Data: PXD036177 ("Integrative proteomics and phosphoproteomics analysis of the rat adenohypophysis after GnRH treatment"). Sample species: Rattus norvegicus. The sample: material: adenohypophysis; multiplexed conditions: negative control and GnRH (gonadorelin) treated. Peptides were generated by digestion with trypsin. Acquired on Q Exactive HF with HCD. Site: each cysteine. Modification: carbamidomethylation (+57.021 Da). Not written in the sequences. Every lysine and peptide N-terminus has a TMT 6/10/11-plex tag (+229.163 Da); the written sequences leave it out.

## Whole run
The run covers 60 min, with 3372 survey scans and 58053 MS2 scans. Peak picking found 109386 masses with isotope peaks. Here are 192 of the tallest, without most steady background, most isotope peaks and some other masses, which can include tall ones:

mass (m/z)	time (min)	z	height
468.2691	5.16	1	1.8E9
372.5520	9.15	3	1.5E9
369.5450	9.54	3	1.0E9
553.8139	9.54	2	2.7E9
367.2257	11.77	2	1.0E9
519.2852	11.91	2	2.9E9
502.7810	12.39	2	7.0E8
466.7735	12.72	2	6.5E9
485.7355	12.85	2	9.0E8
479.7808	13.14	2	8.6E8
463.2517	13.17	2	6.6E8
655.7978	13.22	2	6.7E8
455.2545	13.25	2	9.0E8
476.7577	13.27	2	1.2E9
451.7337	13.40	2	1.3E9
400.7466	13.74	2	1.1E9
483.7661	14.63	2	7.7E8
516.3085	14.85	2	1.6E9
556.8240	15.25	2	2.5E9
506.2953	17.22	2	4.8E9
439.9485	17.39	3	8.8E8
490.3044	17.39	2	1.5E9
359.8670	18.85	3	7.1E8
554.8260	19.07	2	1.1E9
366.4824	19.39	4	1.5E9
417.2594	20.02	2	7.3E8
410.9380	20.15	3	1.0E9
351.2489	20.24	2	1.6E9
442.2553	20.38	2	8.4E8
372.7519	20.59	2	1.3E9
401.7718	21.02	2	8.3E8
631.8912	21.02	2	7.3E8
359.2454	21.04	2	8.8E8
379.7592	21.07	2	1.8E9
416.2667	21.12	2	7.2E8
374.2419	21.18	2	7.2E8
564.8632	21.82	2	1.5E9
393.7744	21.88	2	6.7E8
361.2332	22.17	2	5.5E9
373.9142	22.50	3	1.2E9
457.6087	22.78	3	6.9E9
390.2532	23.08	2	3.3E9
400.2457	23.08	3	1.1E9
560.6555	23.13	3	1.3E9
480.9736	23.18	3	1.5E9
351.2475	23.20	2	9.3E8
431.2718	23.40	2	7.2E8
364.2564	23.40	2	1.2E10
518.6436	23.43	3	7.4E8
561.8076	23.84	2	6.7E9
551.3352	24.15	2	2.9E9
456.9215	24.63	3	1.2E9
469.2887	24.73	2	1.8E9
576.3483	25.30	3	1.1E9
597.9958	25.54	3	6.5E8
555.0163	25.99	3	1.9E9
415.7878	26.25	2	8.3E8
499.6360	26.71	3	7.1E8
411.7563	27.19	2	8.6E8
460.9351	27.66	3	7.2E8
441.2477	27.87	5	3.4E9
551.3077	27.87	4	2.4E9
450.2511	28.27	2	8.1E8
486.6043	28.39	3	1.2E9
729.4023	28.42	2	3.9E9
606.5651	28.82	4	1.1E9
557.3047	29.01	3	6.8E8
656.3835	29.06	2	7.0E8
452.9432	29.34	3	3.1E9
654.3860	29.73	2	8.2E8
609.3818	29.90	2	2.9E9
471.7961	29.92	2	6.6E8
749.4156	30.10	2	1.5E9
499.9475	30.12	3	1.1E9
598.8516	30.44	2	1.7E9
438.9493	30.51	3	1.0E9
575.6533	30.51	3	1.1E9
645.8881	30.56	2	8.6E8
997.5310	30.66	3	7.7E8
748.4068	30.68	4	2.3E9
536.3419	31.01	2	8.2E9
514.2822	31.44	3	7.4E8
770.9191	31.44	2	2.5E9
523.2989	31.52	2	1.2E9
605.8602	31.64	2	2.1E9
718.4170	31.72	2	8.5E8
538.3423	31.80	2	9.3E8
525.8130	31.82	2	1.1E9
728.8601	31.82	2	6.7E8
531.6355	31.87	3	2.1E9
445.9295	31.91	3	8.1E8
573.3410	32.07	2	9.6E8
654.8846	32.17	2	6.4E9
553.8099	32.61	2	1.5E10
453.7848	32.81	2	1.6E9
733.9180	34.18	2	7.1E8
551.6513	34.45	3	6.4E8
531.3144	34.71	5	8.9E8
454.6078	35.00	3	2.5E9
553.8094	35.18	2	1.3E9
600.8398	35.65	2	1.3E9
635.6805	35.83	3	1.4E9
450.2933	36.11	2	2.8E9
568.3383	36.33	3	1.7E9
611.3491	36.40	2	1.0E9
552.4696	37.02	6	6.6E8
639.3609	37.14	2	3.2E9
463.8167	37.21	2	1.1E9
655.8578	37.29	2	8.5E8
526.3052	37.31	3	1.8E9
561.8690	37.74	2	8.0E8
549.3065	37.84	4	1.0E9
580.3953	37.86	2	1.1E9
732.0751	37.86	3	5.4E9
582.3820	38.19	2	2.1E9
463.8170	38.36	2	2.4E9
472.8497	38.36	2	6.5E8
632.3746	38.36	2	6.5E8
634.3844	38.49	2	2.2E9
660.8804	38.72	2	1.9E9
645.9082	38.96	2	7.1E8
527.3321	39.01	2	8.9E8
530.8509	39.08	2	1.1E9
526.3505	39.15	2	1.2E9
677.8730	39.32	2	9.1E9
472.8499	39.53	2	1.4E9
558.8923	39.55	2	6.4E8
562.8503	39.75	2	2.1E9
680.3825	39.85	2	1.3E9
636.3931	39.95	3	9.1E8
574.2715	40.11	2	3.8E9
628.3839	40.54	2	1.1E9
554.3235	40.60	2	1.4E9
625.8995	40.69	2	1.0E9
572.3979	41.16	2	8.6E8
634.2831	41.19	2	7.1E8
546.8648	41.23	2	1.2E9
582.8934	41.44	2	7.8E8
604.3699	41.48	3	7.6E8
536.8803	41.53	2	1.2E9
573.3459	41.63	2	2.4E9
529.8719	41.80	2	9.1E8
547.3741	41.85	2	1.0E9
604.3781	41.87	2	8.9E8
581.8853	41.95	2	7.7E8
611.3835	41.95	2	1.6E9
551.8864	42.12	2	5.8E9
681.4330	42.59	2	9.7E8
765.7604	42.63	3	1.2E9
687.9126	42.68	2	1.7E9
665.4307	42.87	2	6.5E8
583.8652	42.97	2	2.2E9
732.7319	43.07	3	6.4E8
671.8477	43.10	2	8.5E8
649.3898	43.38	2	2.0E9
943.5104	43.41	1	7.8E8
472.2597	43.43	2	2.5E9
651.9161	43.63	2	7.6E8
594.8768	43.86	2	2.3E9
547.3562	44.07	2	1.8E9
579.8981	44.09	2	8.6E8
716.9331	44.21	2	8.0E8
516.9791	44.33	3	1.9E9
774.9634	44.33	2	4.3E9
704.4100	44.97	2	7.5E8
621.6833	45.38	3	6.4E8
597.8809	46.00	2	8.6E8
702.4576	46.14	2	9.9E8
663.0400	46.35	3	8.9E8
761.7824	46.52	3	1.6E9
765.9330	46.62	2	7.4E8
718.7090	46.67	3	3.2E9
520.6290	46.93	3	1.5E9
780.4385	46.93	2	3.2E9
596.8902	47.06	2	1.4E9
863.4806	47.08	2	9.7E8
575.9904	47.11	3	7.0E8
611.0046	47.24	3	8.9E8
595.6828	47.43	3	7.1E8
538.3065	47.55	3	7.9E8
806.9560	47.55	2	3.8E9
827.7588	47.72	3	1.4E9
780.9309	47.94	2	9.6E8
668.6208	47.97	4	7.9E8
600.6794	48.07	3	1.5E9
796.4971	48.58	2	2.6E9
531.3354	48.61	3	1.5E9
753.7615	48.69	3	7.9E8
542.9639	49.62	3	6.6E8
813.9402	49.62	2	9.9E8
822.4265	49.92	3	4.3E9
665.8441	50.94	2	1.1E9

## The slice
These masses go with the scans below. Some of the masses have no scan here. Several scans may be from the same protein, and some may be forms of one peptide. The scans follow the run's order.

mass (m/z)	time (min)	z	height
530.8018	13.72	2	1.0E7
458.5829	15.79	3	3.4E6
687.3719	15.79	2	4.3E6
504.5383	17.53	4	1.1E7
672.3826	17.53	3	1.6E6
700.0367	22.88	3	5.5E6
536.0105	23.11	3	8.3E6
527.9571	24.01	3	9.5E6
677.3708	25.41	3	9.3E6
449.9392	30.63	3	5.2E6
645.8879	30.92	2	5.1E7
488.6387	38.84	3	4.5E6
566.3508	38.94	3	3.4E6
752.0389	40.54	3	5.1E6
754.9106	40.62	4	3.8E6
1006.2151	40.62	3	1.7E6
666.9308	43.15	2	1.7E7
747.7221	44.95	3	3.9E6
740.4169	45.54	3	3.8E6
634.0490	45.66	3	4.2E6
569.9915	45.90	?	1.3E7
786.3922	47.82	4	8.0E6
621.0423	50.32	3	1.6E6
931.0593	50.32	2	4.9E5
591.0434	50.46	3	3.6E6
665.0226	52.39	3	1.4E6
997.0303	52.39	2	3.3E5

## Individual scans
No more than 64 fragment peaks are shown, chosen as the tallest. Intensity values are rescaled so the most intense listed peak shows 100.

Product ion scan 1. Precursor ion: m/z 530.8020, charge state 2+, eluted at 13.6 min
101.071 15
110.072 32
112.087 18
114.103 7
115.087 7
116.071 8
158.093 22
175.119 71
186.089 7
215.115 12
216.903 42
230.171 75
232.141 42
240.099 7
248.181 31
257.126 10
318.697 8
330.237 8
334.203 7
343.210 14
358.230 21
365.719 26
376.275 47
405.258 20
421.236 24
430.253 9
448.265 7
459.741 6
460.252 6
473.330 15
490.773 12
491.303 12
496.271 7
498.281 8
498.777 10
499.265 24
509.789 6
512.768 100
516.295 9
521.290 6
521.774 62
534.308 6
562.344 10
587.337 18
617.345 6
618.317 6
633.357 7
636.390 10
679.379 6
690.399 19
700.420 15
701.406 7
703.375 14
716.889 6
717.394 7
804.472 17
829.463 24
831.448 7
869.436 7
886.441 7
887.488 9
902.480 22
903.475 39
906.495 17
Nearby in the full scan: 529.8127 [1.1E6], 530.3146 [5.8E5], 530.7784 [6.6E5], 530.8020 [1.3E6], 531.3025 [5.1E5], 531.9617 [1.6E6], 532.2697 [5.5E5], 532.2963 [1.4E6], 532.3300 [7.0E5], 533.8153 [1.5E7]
Plausible peptides: {"QASALEGR": "confident"}
Protein: DIS3 homolog, exosome endoribonuclease and 3'-5' exoribonuclease (Dis3, F7EPZ4)
Annotation: y1 175.119, y2 232.141, y7 703.375, b1 358.230, b3 516.295, b4 587.337, b5 700.420, b6 829.463, y1-17 158.093, y2-17 215.115, a1 330.237, imm Q 101.071, imm R-17 112.087, intact tag 230.171

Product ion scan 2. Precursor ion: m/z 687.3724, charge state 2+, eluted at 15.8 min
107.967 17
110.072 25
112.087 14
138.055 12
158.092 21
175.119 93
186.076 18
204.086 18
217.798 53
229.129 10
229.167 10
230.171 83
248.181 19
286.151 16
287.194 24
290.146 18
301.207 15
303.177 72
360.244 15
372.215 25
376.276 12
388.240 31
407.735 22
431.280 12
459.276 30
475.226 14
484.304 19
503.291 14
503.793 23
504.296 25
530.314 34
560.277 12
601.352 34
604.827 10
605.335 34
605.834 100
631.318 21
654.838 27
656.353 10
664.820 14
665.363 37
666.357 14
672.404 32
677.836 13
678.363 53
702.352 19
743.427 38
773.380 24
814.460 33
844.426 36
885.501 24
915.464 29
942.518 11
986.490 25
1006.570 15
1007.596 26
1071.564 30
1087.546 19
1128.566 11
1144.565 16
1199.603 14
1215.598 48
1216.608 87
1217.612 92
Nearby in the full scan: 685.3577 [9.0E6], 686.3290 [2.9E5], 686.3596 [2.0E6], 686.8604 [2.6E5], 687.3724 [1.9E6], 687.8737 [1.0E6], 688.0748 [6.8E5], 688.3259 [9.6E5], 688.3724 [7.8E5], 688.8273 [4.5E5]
Plausible peptides: {"GTAAAAAAAGEGAR": "confident"}
Protein: NIPA magnesium transporter 1 (Nipa1, A0ABK0LT49)
Annotation: y1 175.119, y3 303.177, y6 560.277, y7 631.318, y8 702.352, y9 773.380, y10 844.426, y11 915.464, y12 986.490, y13 1087.546, b1 287.194, b2 388.240, b3 459.276, b4 530.314, b5 601.352, b7 743.427, b8 814.460, b9 885.501, b10 942.518, b11 1071.564, y1-17 158.092, y2-17 229.129, y3-17 286.151, a2 360.244, a3 431.280, parent-18^2 678.363, imm R-17 112.087, intact tag 230.171

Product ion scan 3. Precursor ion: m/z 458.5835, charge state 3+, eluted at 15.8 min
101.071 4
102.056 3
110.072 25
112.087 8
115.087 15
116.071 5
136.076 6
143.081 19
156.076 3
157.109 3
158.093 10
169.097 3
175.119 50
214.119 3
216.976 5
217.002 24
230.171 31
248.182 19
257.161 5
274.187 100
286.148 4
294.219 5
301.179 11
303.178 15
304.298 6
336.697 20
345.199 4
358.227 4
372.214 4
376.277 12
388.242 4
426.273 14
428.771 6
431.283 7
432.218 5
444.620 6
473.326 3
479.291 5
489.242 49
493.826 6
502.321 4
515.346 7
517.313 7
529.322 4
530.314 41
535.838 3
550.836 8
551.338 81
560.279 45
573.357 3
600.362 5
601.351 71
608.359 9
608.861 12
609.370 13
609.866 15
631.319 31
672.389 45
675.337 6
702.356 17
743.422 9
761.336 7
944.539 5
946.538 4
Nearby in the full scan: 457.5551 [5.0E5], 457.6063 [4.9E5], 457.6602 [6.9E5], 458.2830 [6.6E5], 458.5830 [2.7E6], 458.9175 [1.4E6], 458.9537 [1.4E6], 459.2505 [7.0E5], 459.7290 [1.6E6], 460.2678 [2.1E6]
Same neutral mass as scan 2, in a different charge state and at about the same time. The peaks in common include that scan's b4, b5, b7, y1, y3, y6, y7 and y8.
Plausible peptides: {"GTAAAAAAAGEGAR": "confident"}
Protein: NIPA magnesium transporter 1 (Nipa1, A0ABK0LT49)
Annotation: y1 175.119, y3 303.178, y4 432.218, y5 489.242, y6 560.279, y7 631.319, y8 702.356, b2 388.242, b4 530.314, b5 601.351, b6 672.389, b7 743.422, y1-18 157.109, y1-17 158.093, y3-17 286.148, a3 431.283, a4 502.321, a5 573.357, AA-28 internal 115.087, AA internal 143.081, AAA internal 214.119, imm E 102.056, imm R-17 112.087, intact tag 230.171

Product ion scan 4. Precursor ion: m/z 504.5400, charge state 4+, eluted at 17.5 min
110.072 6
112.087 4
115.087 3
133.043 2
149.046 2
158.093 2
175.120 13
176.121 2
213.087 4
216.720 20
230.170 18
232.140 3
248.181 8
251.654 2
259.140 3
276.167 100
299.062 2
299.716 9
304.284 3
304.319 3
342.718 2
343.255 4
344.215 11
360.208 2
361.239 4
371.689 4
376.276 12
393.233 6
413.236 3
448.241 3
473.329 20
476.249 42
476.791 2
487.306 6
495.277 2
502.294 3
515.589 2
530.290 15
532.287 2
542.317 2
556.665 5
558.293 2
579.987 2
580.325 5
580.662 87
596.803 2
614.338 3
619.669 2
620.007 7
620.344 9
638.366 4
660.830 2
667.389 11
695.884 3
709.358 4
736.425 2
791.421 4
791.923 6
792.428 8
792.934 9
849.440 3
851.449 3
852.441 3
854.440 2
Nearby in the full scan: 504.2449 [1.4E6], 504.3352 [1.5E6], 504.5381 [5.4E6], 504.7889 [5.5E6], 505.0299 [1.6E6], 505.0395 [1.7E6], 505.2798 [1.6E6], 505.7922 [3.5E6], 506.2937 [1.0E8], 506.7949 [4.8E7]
Plausible peptides: {"IVRPGAEGKEEDTR": "confident"}
Protein: Protein OS-9 (Os9, Q5RKH6)
Annotation: y1 175.120, y2 276.167, y7^2 532.287, y8^2 596.803, y10^2 660.830, y11^2 709.358, y13^3 558.293, b1 343.255, b3^2 299.716, b7^2 476.791, b11^3 542.317, b12^3 580.662, b13^3 614.338, y1-17 158.093, y2-17 259.140, KE internal 487.306, imm R-17 112.087, intact tag 230.170, y1 iso1 176.121

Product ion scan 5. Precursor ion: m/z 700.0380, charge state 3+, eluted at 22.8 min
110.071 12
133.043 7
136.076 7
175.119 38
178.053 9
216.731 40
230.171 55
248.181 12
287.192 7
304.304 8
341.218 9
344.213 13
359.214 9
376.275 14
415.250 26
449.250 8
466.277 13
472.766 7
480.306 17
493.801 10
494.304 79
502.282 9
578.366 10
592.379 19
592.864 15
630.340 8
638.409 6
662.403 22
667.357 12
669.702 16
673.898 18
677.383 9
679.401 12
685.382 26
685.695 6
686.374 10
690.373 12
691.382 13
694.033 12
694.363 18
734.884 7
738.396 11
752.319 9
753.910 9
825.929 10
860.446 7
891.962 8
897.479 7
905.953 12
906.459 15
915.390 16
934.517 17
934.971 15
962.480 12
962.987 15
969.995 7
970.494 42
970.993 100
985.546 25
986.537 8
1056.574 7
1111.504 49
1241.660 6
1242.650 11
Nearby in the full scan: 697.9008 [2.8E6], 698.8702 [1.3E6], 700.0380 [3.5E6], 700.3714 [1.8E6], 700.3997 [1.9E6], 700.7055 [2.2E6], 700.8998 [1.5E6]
Plausible peptides: {"GSGAQKPVYCGSCLR": "confident"}
Protein: A-kinase anchoring protein 9 (Akap9, A0A0G2K548)
Annotation: y1 175.119, y6 752.319, y7 915.390, y9 1111.504, y10^2 734.884, y14^2 906.459, b1 287.192, b4 502.282, b5 630.340, b6^2 494.304, b9^2 673.898, b10^2 753.910, b13^2 905.953, parent-18^3 694.033, parent-17^3 694.363, imm C(cam) 133.043, imm Y 136.076, intact tag 230.171
Probably co-isolated: NAPPEPVPPPR/2 at m/z 700.40, with b2 415.250, y4 466.277, y6 662.403, b5 738.396, b7 934.517, y9 985.546

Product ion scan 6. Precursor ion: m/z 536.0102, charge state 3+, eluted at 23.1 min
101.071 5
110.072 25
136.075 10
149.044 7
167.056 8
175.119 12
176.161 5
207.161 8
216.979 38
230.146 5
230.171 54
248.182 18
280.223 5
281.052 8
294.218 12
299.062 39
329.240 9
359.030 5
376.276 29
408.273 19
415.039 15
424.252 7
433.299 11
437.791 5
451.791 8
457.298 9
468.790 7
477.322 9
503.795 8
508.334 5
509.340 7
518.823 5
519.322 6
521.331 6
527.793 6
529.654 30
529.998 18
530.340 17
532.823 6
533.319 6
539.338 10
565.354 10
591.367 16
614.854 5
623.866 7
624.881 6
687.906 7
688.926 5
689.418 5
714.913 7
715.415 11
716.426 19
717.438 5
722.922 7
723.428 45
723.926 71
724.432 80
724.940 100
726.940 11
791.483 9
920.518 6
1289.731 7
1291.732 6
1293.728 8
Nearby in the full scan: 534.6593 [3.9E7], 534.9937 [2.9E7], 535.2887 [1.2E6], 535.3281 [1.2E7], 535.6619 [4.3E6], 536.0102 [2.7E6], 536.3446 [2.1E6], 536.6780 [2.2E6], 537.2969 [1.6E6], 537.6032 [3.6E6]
Plausible peptides: {"KVESLNTK": "confident"}
Protein: A-kinase anchoring protein 9 (Akap9, A0A0G2K548)
Annotation: y1 376.276, y2 477.322, y3 591.367, y5 791.483, y6 920.518, b1^2 294.218, b3^2 408.273, b4^2 451.791, b5^2 508.334, b6^2 565.354, parent-17^3 530.340, intact tag 230.171

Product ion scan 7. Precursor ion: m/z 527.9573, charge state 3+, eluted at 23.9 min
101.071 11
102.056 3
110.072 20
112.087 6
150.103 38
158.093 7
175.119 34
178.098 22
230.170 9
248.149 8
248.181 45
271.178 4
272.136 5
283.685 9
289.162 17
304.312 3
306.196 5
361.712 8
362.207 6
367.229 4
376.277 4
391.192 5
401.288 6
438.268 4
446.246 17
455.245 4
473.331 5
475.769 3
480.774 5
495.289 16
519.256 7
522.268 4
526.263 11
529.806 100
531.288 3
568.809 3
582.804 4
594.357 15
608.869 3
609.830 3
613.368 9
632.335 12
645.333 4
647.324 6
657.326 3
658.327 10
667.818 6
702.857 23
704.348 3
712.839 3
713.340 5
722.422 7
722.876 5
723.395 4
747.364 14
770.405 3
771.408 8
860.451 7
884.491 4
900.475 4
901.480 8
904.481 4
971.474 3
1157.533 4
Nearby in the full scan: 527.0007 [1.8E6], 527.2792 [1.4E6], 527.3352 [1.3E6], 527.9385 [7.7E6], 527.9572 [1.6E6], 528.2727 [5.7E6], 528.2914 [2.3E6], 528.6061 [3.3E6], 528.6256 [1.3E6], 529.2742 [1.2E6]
Plausible peptides: {"HAGVQIDLQSER": "confident"}
Protein: A-kinase anchoring protein 9 (Akap9, A0A0G2K548)
Annotation: y1 175.119, y3 391.192, y4 519.256, y5 632.335, y6 747.364, y7 860.451, b1 367.229, b2 438.268, b3 495.289, b3^2 248.149, b4 594.357, b5 722.422, b5^2 361.712, b7^2 475.769, y1-17 158.093, y8-17 971.474, imm Q 101.071, imm E 102.056, imm H 110.072, imm R-17 112.087, intact tag 230.170

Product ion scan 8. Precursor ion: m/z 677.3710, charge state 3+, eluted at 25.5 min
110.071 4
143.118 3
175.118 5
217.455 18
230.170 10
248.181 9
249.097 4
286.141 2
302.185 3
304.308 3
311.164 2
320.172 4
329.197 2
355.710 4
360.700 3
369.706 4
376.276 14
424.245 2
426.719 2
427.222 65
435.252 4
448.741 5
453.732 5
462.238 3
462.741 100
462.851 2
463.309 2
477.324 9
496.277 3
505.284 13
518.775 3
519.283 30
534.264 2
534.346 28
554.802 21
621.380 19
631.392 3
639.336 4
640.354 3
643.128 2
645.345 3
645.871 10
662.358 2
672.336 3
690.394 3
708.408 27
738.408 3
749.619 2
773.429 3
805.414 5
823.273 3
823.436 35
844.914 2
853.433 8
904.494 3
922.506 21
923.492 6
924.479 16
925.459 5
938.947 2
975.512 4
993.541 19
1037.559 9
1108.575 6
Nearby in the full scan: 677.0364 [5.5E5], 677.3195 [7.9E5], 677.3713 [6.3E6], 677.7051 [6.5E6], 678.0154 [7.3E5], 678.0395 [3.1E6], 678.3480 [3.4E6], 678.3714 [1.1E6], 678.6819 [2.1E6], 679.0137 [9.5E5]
Plausible peptides: {"GHAGSVDAIAVDSSGTK": "confident"}
Protein: Ribosome biogenesis protein WDR12 (Wdr12, P61480)
Annotation: y1 376.276, y2 477.324, y3 534.346, y4 621.380, y5 708.408, y6 823.436, y7 922.506, y8 993.541, b5 639.336, b5^2 320.172, b6 738.408, b6^2 369.706, b7 853.433, b7^2 427.222, b8 924.479, b8^2 462.741, b9 1037.559, b9^2 519.283, b10^2 554.802, y4-18^2 302.185, y5-18 690.394, y7-18 904.494, b6-18^2 360.700, b8-18^2 453.732, VDA internal 286.141, imm H 110.071, intact tag 230.170

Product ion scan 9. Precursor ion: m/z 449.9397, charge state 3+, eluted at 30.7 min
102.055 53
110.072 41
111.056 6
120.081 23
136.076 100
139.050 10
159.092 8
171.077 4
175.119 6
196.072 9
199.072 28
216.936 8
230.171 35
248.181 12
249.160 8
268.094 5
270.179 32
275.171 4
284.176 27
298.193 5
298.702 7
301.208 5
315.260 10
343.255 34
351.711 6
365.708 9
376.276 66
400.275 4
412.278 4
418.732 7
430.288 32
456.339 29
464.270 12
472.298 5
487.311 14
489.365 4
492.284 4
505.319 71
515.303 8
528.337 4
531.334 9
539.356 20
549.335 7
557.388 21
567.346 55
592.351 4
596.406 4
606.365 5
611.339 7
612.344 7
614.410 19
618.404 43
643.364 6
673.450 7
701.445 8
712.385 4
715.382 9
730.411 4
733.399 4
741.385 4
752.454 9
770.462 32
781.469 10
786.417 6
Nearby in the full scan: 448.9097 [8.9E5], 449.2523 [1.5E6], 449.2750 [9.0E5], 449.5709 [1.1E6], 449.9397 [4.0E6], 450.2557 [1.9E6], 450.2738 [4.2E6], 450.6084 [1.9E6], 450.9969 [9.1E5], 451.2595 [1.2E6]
Plausible peptides: {"LSHYLEK": "confident"}
Protein: A-kinase anchoring protein 9 (Akap9, A0A0G2K548)
Annotation: y1 376.276, y2 505.319, y3 618.404, y4 781.469, b1 343.255, b2 430.288, b3 567.346, b3^2 284.176, b4 730.411, b4^2 365.708, y2-18 487.311, b2-18 412.278, b3-18 549.335, b3-18^2 275.171, a1 315.260, a3 539.356, imm E 102.055, imm H 110.072, imm Y 136.076, intact tag 230.171

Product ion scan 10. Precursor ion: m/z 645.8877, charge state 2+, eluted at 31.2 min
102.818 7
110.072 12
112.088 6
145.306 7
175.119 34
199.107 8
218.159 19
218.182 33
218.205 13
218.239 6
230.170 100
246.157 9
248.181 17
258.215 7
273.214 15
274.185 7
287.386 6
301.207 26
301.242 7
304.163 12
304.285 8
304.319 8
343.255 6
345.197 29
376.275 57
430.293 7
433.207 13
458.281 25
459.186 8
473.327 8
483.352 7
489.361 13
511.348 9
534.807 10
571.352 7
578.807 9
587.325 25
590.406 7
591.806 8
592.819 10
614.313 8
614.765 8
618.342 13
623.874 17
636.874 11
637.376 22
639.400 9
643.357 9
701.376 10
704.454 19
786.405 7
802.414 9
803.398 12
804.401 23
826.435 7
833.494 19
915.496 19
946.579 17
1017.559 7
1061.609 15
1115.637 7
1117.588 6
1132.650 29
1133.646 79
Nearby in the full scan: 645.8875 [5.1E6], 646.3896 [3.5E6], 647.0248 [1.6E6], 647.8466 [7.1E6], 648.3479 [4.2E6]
Plausible peptides: {"DLENTLK": "confident"}
Protein: A-kinase anchoring protein 9 (Akap9, A0A0G2K548)
Annotation: y1 376.275, y2 489.361, y3 590.406, y4 704.454, y5 833.494, y6 946.579, b1 345.197, b2 458.281, b3 587.325, b5 802.414, b6 915.496, parent-18^2 636.874, parent-17^2 637.376, intact tag 230.170

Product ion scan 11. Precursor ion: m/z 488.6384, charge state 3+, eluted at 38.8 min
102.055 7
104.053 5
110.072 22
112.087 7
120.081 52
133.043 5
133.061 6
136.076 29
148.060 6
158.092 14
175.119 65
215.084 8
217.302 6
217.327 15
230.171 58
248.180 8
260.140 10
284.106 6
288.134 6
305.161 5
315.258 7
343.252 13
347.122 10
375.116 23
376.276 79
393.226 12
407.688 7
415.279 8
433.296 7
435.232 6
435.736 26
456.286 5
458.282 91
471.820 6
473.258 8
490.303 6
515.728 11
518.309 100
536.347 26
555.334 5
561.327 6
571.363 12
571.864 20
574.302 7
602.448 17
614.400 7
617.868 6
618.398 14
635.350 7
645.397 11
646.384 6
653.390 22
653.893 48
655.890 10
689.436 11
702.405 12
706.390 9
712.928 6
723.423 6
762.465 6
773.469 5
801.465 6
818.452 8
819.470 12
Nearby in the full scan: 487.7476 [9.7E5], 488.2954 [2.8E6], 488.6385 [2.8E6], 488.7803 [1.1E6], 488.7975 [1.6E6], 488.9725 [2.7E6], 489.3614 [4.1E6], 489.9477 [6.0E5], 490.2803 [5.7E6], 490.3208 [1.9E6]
Plausible peptides: {"LKELEAFR": "confident"}
Protein: A-kinase anchoring protein 9 (Akap9, A0A0G2K548)
Annotation: y1 175.119, y3 393.226, y5 635.350, y7^2 561.327, b1 343.252, b3^2 415.279, b4^2 471.820, b5^2 536.347, b6^2 571.864, b7^2 645.397, y1-17 158.092, y2-17 305.161, a1 315.258, imm E 102.055, imm R-17 112.087, imm F 120.081, intact tag 230.171

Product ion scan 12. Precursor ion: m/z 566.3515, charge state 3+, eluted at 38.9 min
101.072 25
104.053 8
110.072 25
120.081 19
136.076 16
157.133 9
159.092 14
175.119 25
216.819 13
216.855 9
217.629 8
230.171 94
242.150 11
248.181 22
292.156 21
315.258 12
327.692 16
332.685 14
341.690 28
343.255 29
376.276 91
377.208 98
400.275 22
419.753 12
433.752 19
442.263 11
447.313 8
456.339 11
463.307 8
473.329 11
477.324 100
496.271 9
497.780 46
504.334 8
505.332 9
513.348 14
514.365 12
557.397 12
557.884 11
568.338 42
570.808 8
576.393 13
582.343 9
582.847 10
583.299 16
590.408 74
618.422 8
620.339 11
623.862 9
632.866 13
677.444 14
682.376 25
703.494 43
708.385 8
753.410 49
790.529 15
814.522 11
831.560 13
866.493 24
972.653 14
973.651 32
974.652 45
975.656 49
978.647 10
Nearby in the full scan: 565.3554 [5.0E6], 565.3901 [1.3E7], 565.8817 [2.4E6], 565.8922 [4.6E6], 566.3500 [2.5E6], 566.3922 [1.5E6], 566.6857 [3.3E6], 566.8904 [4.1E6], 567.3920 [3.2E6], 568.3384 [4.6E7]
Plausible peptides: {"EHSVAIQLLTK": "confident"}
Protein: A-kinase anchoring protein 9 (Akap9, A0A0G2K548)
Annotation: y1 376.276, y2 477.324, y3 590.408, y4 703.494, y5 831.560, b2 496.271, b3 583.299, b3^2 292.156, b4 682.376, b4^2 341.690, b5 753.410, b5^2 377.208, b6 866.493, b6^2 433.752, b7^2 497.780, y5-17 814.522, b4-18^2 332.685, IQ internal 242.150, imm Q 101.072, imm H 110.072, intact tag 230.171

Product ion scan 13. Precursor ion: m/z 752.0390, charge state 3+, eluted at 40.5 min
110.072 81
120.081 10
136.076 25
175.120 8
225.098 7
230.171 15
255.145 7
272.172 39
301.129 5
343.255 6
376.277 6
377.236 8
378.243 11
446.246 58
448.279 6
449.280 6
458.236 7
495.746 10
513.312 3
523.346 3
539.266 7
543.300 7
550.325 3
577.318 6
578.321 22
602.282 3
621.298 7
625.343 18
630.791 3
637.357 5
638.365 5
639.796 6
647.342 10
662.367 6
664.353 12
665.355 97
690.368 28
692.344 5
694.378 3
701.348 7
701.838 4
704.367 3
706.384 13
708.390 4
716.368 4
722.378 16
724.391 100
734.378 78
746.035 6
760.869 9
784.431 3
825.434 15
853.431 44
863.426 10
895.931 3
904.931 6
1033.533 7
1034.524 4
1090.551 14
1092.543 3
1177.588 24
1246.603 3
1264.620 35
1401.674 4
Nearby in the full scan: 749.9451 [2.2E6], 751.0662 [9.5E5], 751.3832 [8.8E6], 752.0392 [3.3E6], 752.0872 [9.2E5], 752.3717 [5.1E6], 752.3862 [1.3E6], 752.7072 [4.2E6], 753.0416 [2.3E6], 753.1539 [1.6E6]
Plausible peptides: {"TDPFYHSSGGLELYGEPR": "confident"}
Protein: A-kinase anchoring protein 9 (Akap9, A0A0G2K548)
Annotation: y1 175.120, y2 272.172, y4 458.236, y5 621.298, y6 734.378, y7 863.426, y9 1033.533, y10 1090.551, y11 1177.588, y12 1264.620, y13 1401.674, y13^2 701.348, y16^2 904.931, b2 446.246, b3 543.300, b4 690.368, b5 853.431, b6^2 495.746, b7^2 539.266, b10^2 639.796, b12^2 760.869, y2-17 255.145, y6-18 716.368, y12-18 1246.603, y13-18^2 692.344, y16-18^2 895.931, b9-18^2 602.282, b10-18^2 630.791, a5 825.434, parent-18^3 746.035, HS internal 225.098, YH internal 301.129, imm H 110.072, imm F 120.081, imm Y 136.076, intact tag 230.171

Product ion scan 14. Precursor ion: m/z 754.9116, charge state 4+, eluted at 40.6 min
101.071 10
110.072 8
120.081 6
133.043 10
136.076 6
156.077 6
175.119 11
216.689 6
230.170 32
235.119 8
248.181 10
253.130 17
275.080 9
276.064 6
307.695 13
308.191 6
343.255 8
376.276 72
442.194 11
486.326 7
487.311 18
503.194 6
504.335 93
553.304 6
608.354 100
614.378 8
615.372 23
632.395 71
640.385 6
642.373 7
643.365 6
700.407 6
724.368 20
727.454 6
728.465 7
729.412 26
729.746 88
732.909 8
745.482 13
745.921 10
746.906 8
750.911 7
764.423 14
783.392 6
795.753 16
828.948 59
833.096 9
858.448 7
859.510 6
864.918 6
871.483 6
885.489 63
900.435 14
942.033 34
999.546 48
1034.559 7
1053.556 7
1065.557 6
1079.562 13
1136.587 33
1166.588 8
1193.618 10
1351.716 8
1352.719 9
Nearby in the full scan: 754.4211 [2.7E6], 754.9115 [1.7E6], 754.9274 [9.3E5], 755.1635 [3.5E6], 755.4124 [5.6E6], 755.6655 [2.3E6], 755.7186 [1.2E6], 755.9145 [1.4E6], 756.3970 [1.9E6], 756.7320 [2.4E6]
Plausible peptides: {"EQEIEKPSQELLDCNLQQK": "confident"}
Protein: A-kinase anchoring protein 9 (Akap9, A0A0G2K548)
Annotation: y1 376.276, y2 504.335, y3 632.395, y4 745.482, b5 858.448, b6^2 608.354, b9^2 764.423, b10^2 828.948, b11^2 885.489, b12^2 942.033, b13^2 999.546, b14^2 1079.562, b15^2 1136.587, y2-18 486.326, y2-17 487.311, y3-17 615.372, y3-17^2 308.191, CN internal 275.080, DC internal 276.064, PSQE internal 442.194, LDCN internal 503.194, imm Q 101.071, imm C(cam) 133.043, intact tag 230.170

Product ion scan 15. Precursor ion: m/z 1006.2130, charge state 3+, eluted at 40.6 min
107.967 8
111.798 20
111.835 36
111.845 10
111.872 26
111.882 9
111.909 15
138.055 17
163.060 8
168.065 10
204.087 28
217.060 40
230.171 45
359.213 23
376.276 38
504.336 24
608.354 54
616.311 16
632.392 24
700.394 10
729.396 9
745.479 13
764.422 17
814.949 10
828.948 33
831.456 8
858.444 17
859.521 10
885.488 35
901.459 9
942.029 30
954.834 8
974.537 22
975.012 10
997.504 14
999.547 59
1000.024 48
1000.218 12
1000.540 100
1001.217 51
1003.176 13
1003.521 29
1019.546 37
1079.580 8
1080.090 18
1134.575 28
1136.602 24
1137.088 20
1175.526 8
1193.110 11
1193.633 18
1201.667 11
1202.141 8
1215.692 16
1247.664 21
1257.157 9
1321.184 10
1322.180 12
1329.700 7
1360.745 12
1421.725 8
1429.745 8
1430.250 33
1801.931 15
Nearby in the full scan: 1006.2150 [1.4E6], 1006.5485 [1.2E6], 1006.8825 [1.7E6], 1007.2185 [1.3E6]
Same neutral mass as scan 14, at another charge and at about the same time. Shared peaks include scan 14's b10^2, b11^2, b12^2, b13^2, y1, y2, y3 and y4.
Plausible peptides: {"EQEIEKPSQELLDCNLQQK": "confident"}
Protein: A-kinase anchoring protein 9 (Akap9, A0A0G2K548)
Annotation: y1 376.276, y2 504.336, y3 632.392, y4 745.479, y5 859.521, y6 1019.546, y7 1134.575, y8 1247.664, y9 1360.745, y13 1801.931, y13^2 901.459, y14^2 1080.090, y18^2 1329.700, b1 359.213, b3 616.311, b4 729.396, b5 858.444, b6 1215.692, b6^2 608.354, b8^2 700.394, b9^2 764.422, b10^2 828.948, b11^2 885.488, b12^2 942.029, b13^2 999.547, b16^2 1193.110, b17^2 1257.157, b18^2 1321.184, parent-18^3 1000.218, parent-17^3 1000.540, intact tag 230.171

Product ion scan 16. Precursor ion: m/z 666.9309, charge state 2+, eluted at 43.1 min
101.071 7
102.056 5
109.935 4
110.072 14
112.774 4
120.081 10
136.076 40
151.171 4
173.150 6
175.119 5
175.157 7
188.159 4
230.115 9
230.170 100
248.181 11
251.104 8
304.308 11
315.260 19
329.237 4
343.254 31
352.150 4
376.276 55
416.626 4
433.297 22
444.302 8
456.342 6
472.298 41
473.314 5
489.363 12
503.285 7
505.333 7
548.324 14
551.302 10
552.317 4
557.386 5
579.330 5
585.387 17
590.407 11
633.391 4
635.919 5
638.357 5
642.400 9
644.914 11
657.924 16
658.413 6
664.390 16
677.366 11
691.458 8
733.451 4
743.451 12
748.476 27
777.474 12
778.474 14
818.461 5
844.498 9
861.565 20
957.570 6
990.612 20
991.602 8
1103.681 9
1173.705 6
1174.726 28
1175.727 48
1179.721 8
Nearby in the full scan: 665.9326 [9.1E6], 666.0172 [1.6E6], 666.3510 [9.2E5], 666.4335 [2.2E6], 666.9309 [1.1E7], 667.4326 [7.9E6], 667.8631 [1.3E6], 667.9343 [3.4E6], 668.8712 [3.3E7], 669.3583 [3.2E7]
Plausible peptides: {"LELGTTLK": "confident"}
Protein: A-kinase anchoring protein 9 (Akap9, A0A0G2K548)
Annotation: y1 376.276, y2 489.363, y3 590.407, y4 691.458, y5 748.476, y6 861.565, y7 990.612, b1 343.254, b2 472.298, b3 585.387, b4 642.400, b5 743.451, b6 844.498, b7 957.570, a1 315.260, a2 444.302, a3 557.386, parent-18^2 657.924, parent-17^2 658.413, imm E 102.056, intact tag 230.170

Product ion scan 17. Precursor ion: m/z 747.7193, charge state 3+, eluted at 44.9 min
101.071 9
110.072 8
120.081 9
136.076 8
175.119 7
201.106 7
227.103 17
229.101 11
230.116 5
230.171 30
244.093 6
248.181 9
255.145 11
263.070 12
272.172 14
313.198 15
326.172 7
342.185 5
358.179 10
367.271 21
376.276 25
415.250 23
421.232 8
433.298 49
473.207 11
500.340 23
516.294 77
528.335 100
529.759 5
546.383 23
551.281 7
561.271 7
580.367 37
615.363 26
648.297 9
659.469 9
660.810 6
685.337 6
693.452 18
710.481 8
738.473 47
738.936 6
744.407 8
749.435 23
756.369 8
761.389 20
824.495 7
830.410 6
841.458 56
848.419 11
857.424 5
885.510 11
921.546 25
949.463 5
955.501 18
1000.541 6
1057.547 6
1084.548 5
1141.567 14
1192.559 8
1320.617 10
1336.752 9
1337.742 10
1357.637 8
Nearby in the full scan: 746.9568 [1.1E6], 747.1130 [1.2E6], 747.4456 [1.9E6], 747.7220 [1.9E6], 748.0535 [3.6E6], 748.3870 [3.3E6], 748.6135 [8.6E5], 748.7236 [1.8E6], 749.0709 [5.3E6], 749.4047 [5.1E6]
Plausible peptides: {"ESDSLSTQDQPMLFGK": "confident"}
Protein: A-kinase anchoring protein 9 (Akap9, A0A0G2K548)
Annotation: y1 376.276, y2 433.298, y3 580.367, y4 693.452, y5 824.495, y6 921.546, b3 561.271, b4 648.297, b5 761.389, b6 848.419, b7 949.463, b9 1192.559, b10 1320.617, b6-18 830.410, PML internal 342.185, imm Q 101.071, imm F 120.081, intact tag 230.171

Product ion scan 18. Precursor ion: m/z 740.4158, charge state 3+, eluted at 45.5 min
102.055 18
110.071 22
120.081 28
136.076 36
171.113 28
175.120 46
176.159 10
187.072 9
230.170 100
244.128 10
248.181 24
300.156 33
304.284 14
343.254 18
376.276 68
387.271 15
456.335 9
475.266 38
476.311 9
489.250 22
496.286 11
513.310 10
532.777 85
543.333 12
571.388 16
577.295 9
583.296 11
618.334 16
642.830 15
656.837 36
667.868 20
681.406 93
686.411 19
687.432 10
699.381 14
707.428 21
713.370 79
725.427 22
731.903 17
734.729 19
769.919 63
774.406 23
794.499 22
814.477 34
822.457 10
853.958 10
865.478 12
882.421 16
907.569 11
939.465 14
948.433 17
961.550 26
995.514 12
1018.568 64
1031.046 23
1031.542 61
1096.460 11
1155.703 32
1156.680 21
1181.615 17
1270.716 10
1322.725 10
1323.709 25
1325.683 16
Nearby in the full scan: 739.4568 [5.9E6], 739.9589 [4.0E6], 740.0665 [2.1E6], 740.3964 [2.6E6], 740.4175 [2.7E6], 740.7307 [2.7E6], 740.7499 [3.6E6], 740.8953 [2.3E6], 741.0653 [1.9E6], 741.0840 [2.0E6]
Plausible peptides: {"SCKDDTFLLPAPLQR": "confident"}
Protein: TATA-box binding protein associated factor 4 (Taf4, A0A0G2K849)
Annotation: y1 175.120, y4 513.310, y6 681.406, y7 794.499, y8 907.569, y10 1155.703, y11 1270.716, b4^2 475.266, b5^2 532.777, b6^2 583.296, b7^2 656.837, b8^2 713.370, b9^2 769.919, b11^2 853.958, y4-17 496.286, parent-17^3 734.729, imm F 120.081, intact tag 230.170

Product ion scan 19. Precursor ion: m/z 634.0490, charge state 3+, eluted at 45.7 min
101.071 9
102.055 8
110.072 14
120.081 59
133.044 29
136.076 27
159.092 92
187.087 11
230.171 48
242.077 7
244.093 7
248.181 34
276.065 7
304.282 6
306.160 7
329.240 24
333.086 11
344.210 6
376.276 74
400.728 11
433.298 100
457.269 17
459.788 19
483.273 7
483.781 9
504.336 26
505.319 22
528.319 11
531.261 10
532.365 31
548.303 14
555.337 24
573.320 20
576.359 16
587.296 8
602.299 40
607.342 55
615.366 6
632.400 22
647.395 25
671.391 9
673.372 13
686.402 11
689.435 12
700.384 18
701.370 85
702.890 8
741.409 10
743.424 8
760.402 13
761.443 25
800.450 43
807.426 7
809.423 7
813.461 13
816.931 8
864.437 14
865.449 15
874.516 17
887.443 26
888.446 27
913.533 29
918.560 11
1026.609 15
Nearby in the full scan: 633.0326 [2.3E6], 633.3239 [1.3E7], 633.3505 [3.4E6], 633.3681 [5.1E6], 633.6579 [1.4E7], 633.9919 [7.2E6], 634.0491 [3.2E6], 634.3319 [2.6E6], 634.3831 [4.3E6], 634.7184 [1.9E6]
Plausible peptides: {"NTQLNLLLEQQK": "confident"}
Protein: A-kinase anchoring protein 9 (Akap9, A0A0G2K548)
Annotation: y1 376.276, y2 504.336, y3 632.400, y4 761.443, y5 874.516, b1 344.210, b3 573.320, b4 686.402, b5 800.450, b6 913.533, b7 1026.609, y3-17 615.366, y4-18 743.424, imm Q 101.071, imm E 102.055, intact tag 230.171
Probably co-isolated: DGEAVWFGCDVGK/3 at m/z 633.32, with y2 433.298, b3 531.261, y3 532.365, b4 602.299, y4 647.395, b5 701.370, y5 807.426, b6 887.443

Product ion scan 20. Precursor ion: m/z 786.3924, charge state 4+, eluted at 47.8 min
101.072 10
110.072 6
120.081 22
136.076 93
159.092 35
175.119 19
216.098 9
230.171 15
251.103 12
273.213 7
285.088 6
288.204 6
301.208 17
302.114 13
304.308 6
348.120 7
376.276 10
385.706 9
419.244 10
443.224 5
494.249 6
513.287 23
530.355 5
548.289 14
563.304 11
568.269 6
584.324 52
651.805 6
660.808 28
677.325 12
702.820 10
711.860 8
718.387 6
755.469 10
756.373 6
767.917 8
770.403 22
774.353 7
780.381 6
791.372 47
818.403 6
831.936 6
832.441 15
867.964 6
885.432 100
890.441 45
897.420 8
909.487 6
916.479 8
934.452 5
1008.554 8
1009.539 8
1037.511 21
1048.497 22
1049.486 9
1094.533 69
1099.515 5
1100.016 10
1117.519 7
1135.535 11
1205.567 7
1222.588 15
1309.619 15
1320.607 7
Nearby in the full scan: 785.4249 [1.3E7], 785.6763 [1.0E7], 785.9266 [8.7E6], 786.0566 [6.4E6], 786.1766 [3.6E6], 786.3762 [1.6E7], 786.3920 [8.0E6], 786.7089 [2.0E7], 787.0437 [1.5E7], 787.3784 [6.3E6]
Plausible peptides: none found
Some peaks fit a peptide that may have been co-isolated: APDAWDYSQGFVNEEMIR/3 at m/z 786.38, with y1 175.119, y2 288.204, y3 419.244, b3 513.287, y4 548.289, b4 584.324, y5 677.325, b5 770.403, y6 791.372, b6 885.432, y7 890.441, y8 1037.511, b7 1048.497, y9 1094.533, y10 1222.588, y11 1309.619, b10 1320.607

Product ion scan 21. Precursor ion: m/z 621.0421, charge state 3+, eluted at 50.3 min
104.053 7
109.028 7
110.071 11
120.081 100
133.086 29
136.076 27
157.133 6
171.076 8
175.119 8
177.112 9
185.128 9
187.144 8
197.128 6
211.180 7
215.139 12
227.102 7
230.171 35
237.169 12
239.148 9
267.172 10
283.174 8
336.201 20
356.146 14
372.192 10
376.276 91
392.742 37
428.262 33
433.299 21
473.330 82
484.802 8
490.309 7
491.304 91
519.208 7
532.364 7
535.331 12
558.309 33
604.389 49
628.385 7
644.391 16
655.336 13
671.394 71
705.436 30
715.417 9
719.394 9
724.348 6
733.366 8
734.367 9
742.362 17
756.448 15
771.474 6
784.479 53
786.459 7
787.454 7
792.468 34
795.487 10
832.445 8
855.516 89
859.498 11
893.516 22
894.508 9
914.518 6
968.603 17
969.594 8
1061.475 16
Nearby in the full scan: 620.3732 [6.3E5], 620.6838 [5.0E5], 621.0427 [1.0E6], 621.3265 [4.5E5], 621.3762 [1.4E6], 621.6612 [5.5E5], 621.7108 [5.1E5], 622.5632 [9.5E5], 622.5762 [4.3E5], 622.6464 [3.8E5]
Plausible peptides: {"EQAILALTSTLDK": "confident"}
Protein: Protein OS-9 (Os9, Q5RKH6)
Annotation: y1 376.276, y2 491.304, y3 604.389, y4 705.436, y5 792.468, y6 893.516, b3 558.309, b4 671.394, b5 784.479, b6 855.516, b7 968.603, AI-28 internal 157.133, AI internal 185.128, LT-28 internal 187.144, LT-18 internal 197.128, LT internal 215.139, intact tag 230.171

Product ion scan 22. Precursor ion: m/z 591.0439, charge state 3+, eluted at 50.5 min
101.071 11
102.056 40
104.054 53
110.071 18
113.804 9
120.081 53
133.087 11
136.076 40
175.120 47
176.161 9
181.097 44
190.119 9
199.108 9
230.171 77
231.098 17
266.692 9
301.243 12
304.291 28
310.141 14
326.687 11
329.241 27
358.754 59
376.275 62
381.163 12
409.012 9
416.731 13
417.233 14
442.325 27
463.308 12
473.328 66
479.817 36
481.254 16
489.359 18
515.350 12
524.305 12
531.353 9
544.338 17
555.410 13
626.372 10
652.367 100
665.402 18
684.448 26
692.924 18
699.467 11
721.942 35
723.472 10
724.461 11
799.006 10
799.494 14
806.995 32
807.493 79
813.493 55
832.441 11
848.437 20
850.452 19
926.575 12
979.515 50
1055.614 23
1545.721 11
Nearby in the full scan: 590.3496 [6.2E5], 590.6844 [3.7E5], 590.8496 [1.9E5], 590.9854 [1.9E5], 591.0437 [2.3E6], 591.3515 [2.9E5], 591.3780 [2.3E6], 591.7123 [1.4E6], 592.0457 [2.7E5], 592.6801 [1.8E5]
Plausible peptides: {"VLLEELEALKR": "confident"}
Protein: A-kinase anchoring protein 9 (Akap9, A0A0G2K548)
Annotation: y1 175.120, y2^2 266.692, y4^2 358.754, y6^2 479.817, y7^2 544.338, y9^2 665.402, y10^2 721.942, b1 329.241, b2 442.325, b3 555.410, b4 684.448, b5 813.493, b6 926.575, b7 1055.614, b10^2 799.006, y2-17 515.350, y4-17 699.467, a1 301.243, imm E 102.056, intact tag 230.171

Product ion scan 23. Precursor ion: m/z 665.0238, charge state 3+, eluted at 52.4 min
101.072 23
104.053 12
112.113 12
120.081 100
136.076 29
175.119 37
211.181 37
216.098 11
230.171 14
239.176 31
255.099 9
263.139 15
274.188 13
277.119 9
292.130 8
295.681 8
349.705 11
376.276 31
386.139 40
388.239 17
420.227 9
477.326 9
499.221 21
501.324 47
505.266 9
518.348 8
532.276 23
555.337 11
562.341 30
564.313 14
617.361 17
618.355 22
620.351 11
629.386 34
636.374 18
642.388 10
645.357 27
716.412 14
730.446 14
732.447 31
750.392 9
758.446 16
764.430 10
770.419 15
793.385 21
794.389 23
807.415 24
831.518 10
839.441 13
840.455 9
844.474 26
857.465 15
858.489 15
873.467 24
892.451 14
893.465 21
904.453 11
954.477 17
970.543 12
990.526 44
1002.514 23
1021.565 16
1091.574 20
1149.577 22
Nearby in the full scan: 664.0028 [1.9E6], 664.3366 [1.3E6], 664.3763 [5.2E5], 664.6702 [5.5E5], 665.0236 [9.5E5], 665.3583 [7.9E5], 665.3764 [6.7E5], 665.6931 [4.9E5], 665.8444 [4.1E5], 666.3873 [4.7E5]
Plausible peptides: {"SALQSQFEDLLEEVR": "confident"}
Protein: A-kinase anchoring protein 9 (Akap9, A0A0G2K548)
Annotation: y1 175.119, y2 274.188, y4 532.276, y5 645.357, y6 758.446, y7 873.467, y8 1002.514, y9 1149.577, b2 388.239, b3 501.324, b4 629.386, b5 716.412, b6 844.474, imm Q 101.072, imm F 120.081, intact tag 230.171

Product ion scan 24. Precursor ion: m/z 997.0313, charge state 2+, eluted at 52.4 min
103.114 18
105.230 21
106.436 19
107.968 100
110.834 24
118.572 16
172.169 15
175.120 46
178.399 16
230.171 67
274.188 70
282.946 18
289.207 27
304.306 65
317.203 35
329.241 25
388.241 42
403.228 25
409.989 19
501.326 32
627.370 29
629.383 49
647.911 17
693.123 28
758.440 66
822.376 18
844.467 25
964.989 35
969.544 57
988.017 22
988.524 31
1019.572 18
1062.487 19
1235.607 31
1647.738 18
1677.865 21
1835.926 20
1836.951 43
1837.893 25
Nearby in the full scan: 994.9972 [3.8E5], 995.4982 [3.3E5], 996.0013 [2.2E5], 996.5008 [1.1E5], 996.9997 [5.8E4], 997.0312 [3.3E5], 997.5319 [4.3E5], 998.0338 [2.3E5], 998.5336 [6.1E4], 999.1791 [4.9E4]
Same neutral mass as scan 23, at another charge and at about the same time. Recurring here: that scan's b2, b3, b4, b6, y1, y2 and y6.
Plausible peptides: {"SALQSQFEDLLEEVR": "confident"}
Protein: A-kinase anchoring protein 9 (Akap9, A0A0G2K548)
Annotation: y1 175.120, y2 274.188, y3 403.228, y6 758.440, b1 317.203, b2 388.241, b3 501.326, b4 629.383, b6 844.467, b9 1235.607, a1 289.207, parent-18^2 988.017, parent-17^2 988.524, intact tag 230.171

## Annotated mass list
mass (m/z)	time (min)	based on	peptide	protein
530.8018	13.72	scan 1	QASALEGR	Dis3
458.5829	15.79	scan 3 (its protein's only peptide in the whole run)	GTAAAAAAAGEGAR	Nipa1 (rests on one peptide)
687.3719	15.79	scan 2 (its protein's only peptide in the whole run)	GTAAAAAAAGEGAR	Nipa1 (rests on one peptide)
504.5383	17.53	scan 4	IVRPGAEGKEEDTR	Os9
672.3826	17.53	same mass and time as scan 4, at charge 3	IVRPGAEGKEEDTR	Os9
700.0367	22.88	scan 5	GSGAQKPVYCGSCLR	Akap9
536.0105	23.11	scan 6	KVESLNTK	Akap9
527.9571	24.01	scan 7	HAGVQIDLQSER	Akap9
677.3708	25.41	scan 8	GHAGSVDAIAVDSSGTK	Wdr12
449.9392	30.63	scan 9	LSHYLEK	Akap9
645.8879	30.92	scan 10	DLENTLK	Akap9
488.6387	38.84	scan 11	LKELEAFR	Akap9
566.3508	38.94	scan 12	EHSVAIQLLTK	Akap9
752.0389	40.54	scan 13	TDPFYHSSGGLELYGEPR	Akap9
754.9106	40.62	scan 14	EQEIEKPSQELLDCNLQQK	Akap9
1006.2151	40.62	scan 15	EQEIEKPSQELLDCNLQQK	Akap9
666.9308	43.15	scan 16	LELGTTLK	Akap9
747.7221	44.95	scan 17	ESDSLSTQDQPMLFGK	Akap9
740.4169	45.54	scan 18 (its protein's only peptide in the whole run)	SCKDDTFLLPAPLQR	Taf4 (rests on one peptide)
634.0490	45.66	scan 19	NTQLNLLLEQQK	Akap9
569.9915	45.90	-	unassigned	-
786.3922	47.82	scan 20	unassigned	-
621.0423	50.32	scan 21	EQAILALTSTLDK	Os9
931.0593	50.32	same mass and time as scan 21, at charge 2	EQAILALTSTLDK	Os9
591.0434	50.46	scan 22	VLLEELEALKR	Akap9
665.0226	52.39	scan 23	SALQSQFEDLLEEVR	Akap9
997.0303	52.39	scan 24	SALQSQFEDLLEEVR	Akap9

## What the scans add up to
- Scans 4 and 21: 2 peptides of Protein OS-9 (Os9, Q5RKH6). These scans cover residues 486-498 and 594-607 of its 666 residues.
- Scans 5, 6, 7, 9, 10, 11, 12, 13, 14, 15, 16, 17, 19, 22, 23 and 24: 14 peptides of A-kinase anchoring protein 9 (Akap9, A0A0G2K548). These scans cover residues 295-302, 450-456, 504-518, 1347-1361, 1608-1618, 2232-2247, 2698-2704, 2752-2763, 2807-2817, 3054-3072, 3116-3123, 3129-3136, 3199-3210 and 3751-3768 of its 3847 residues.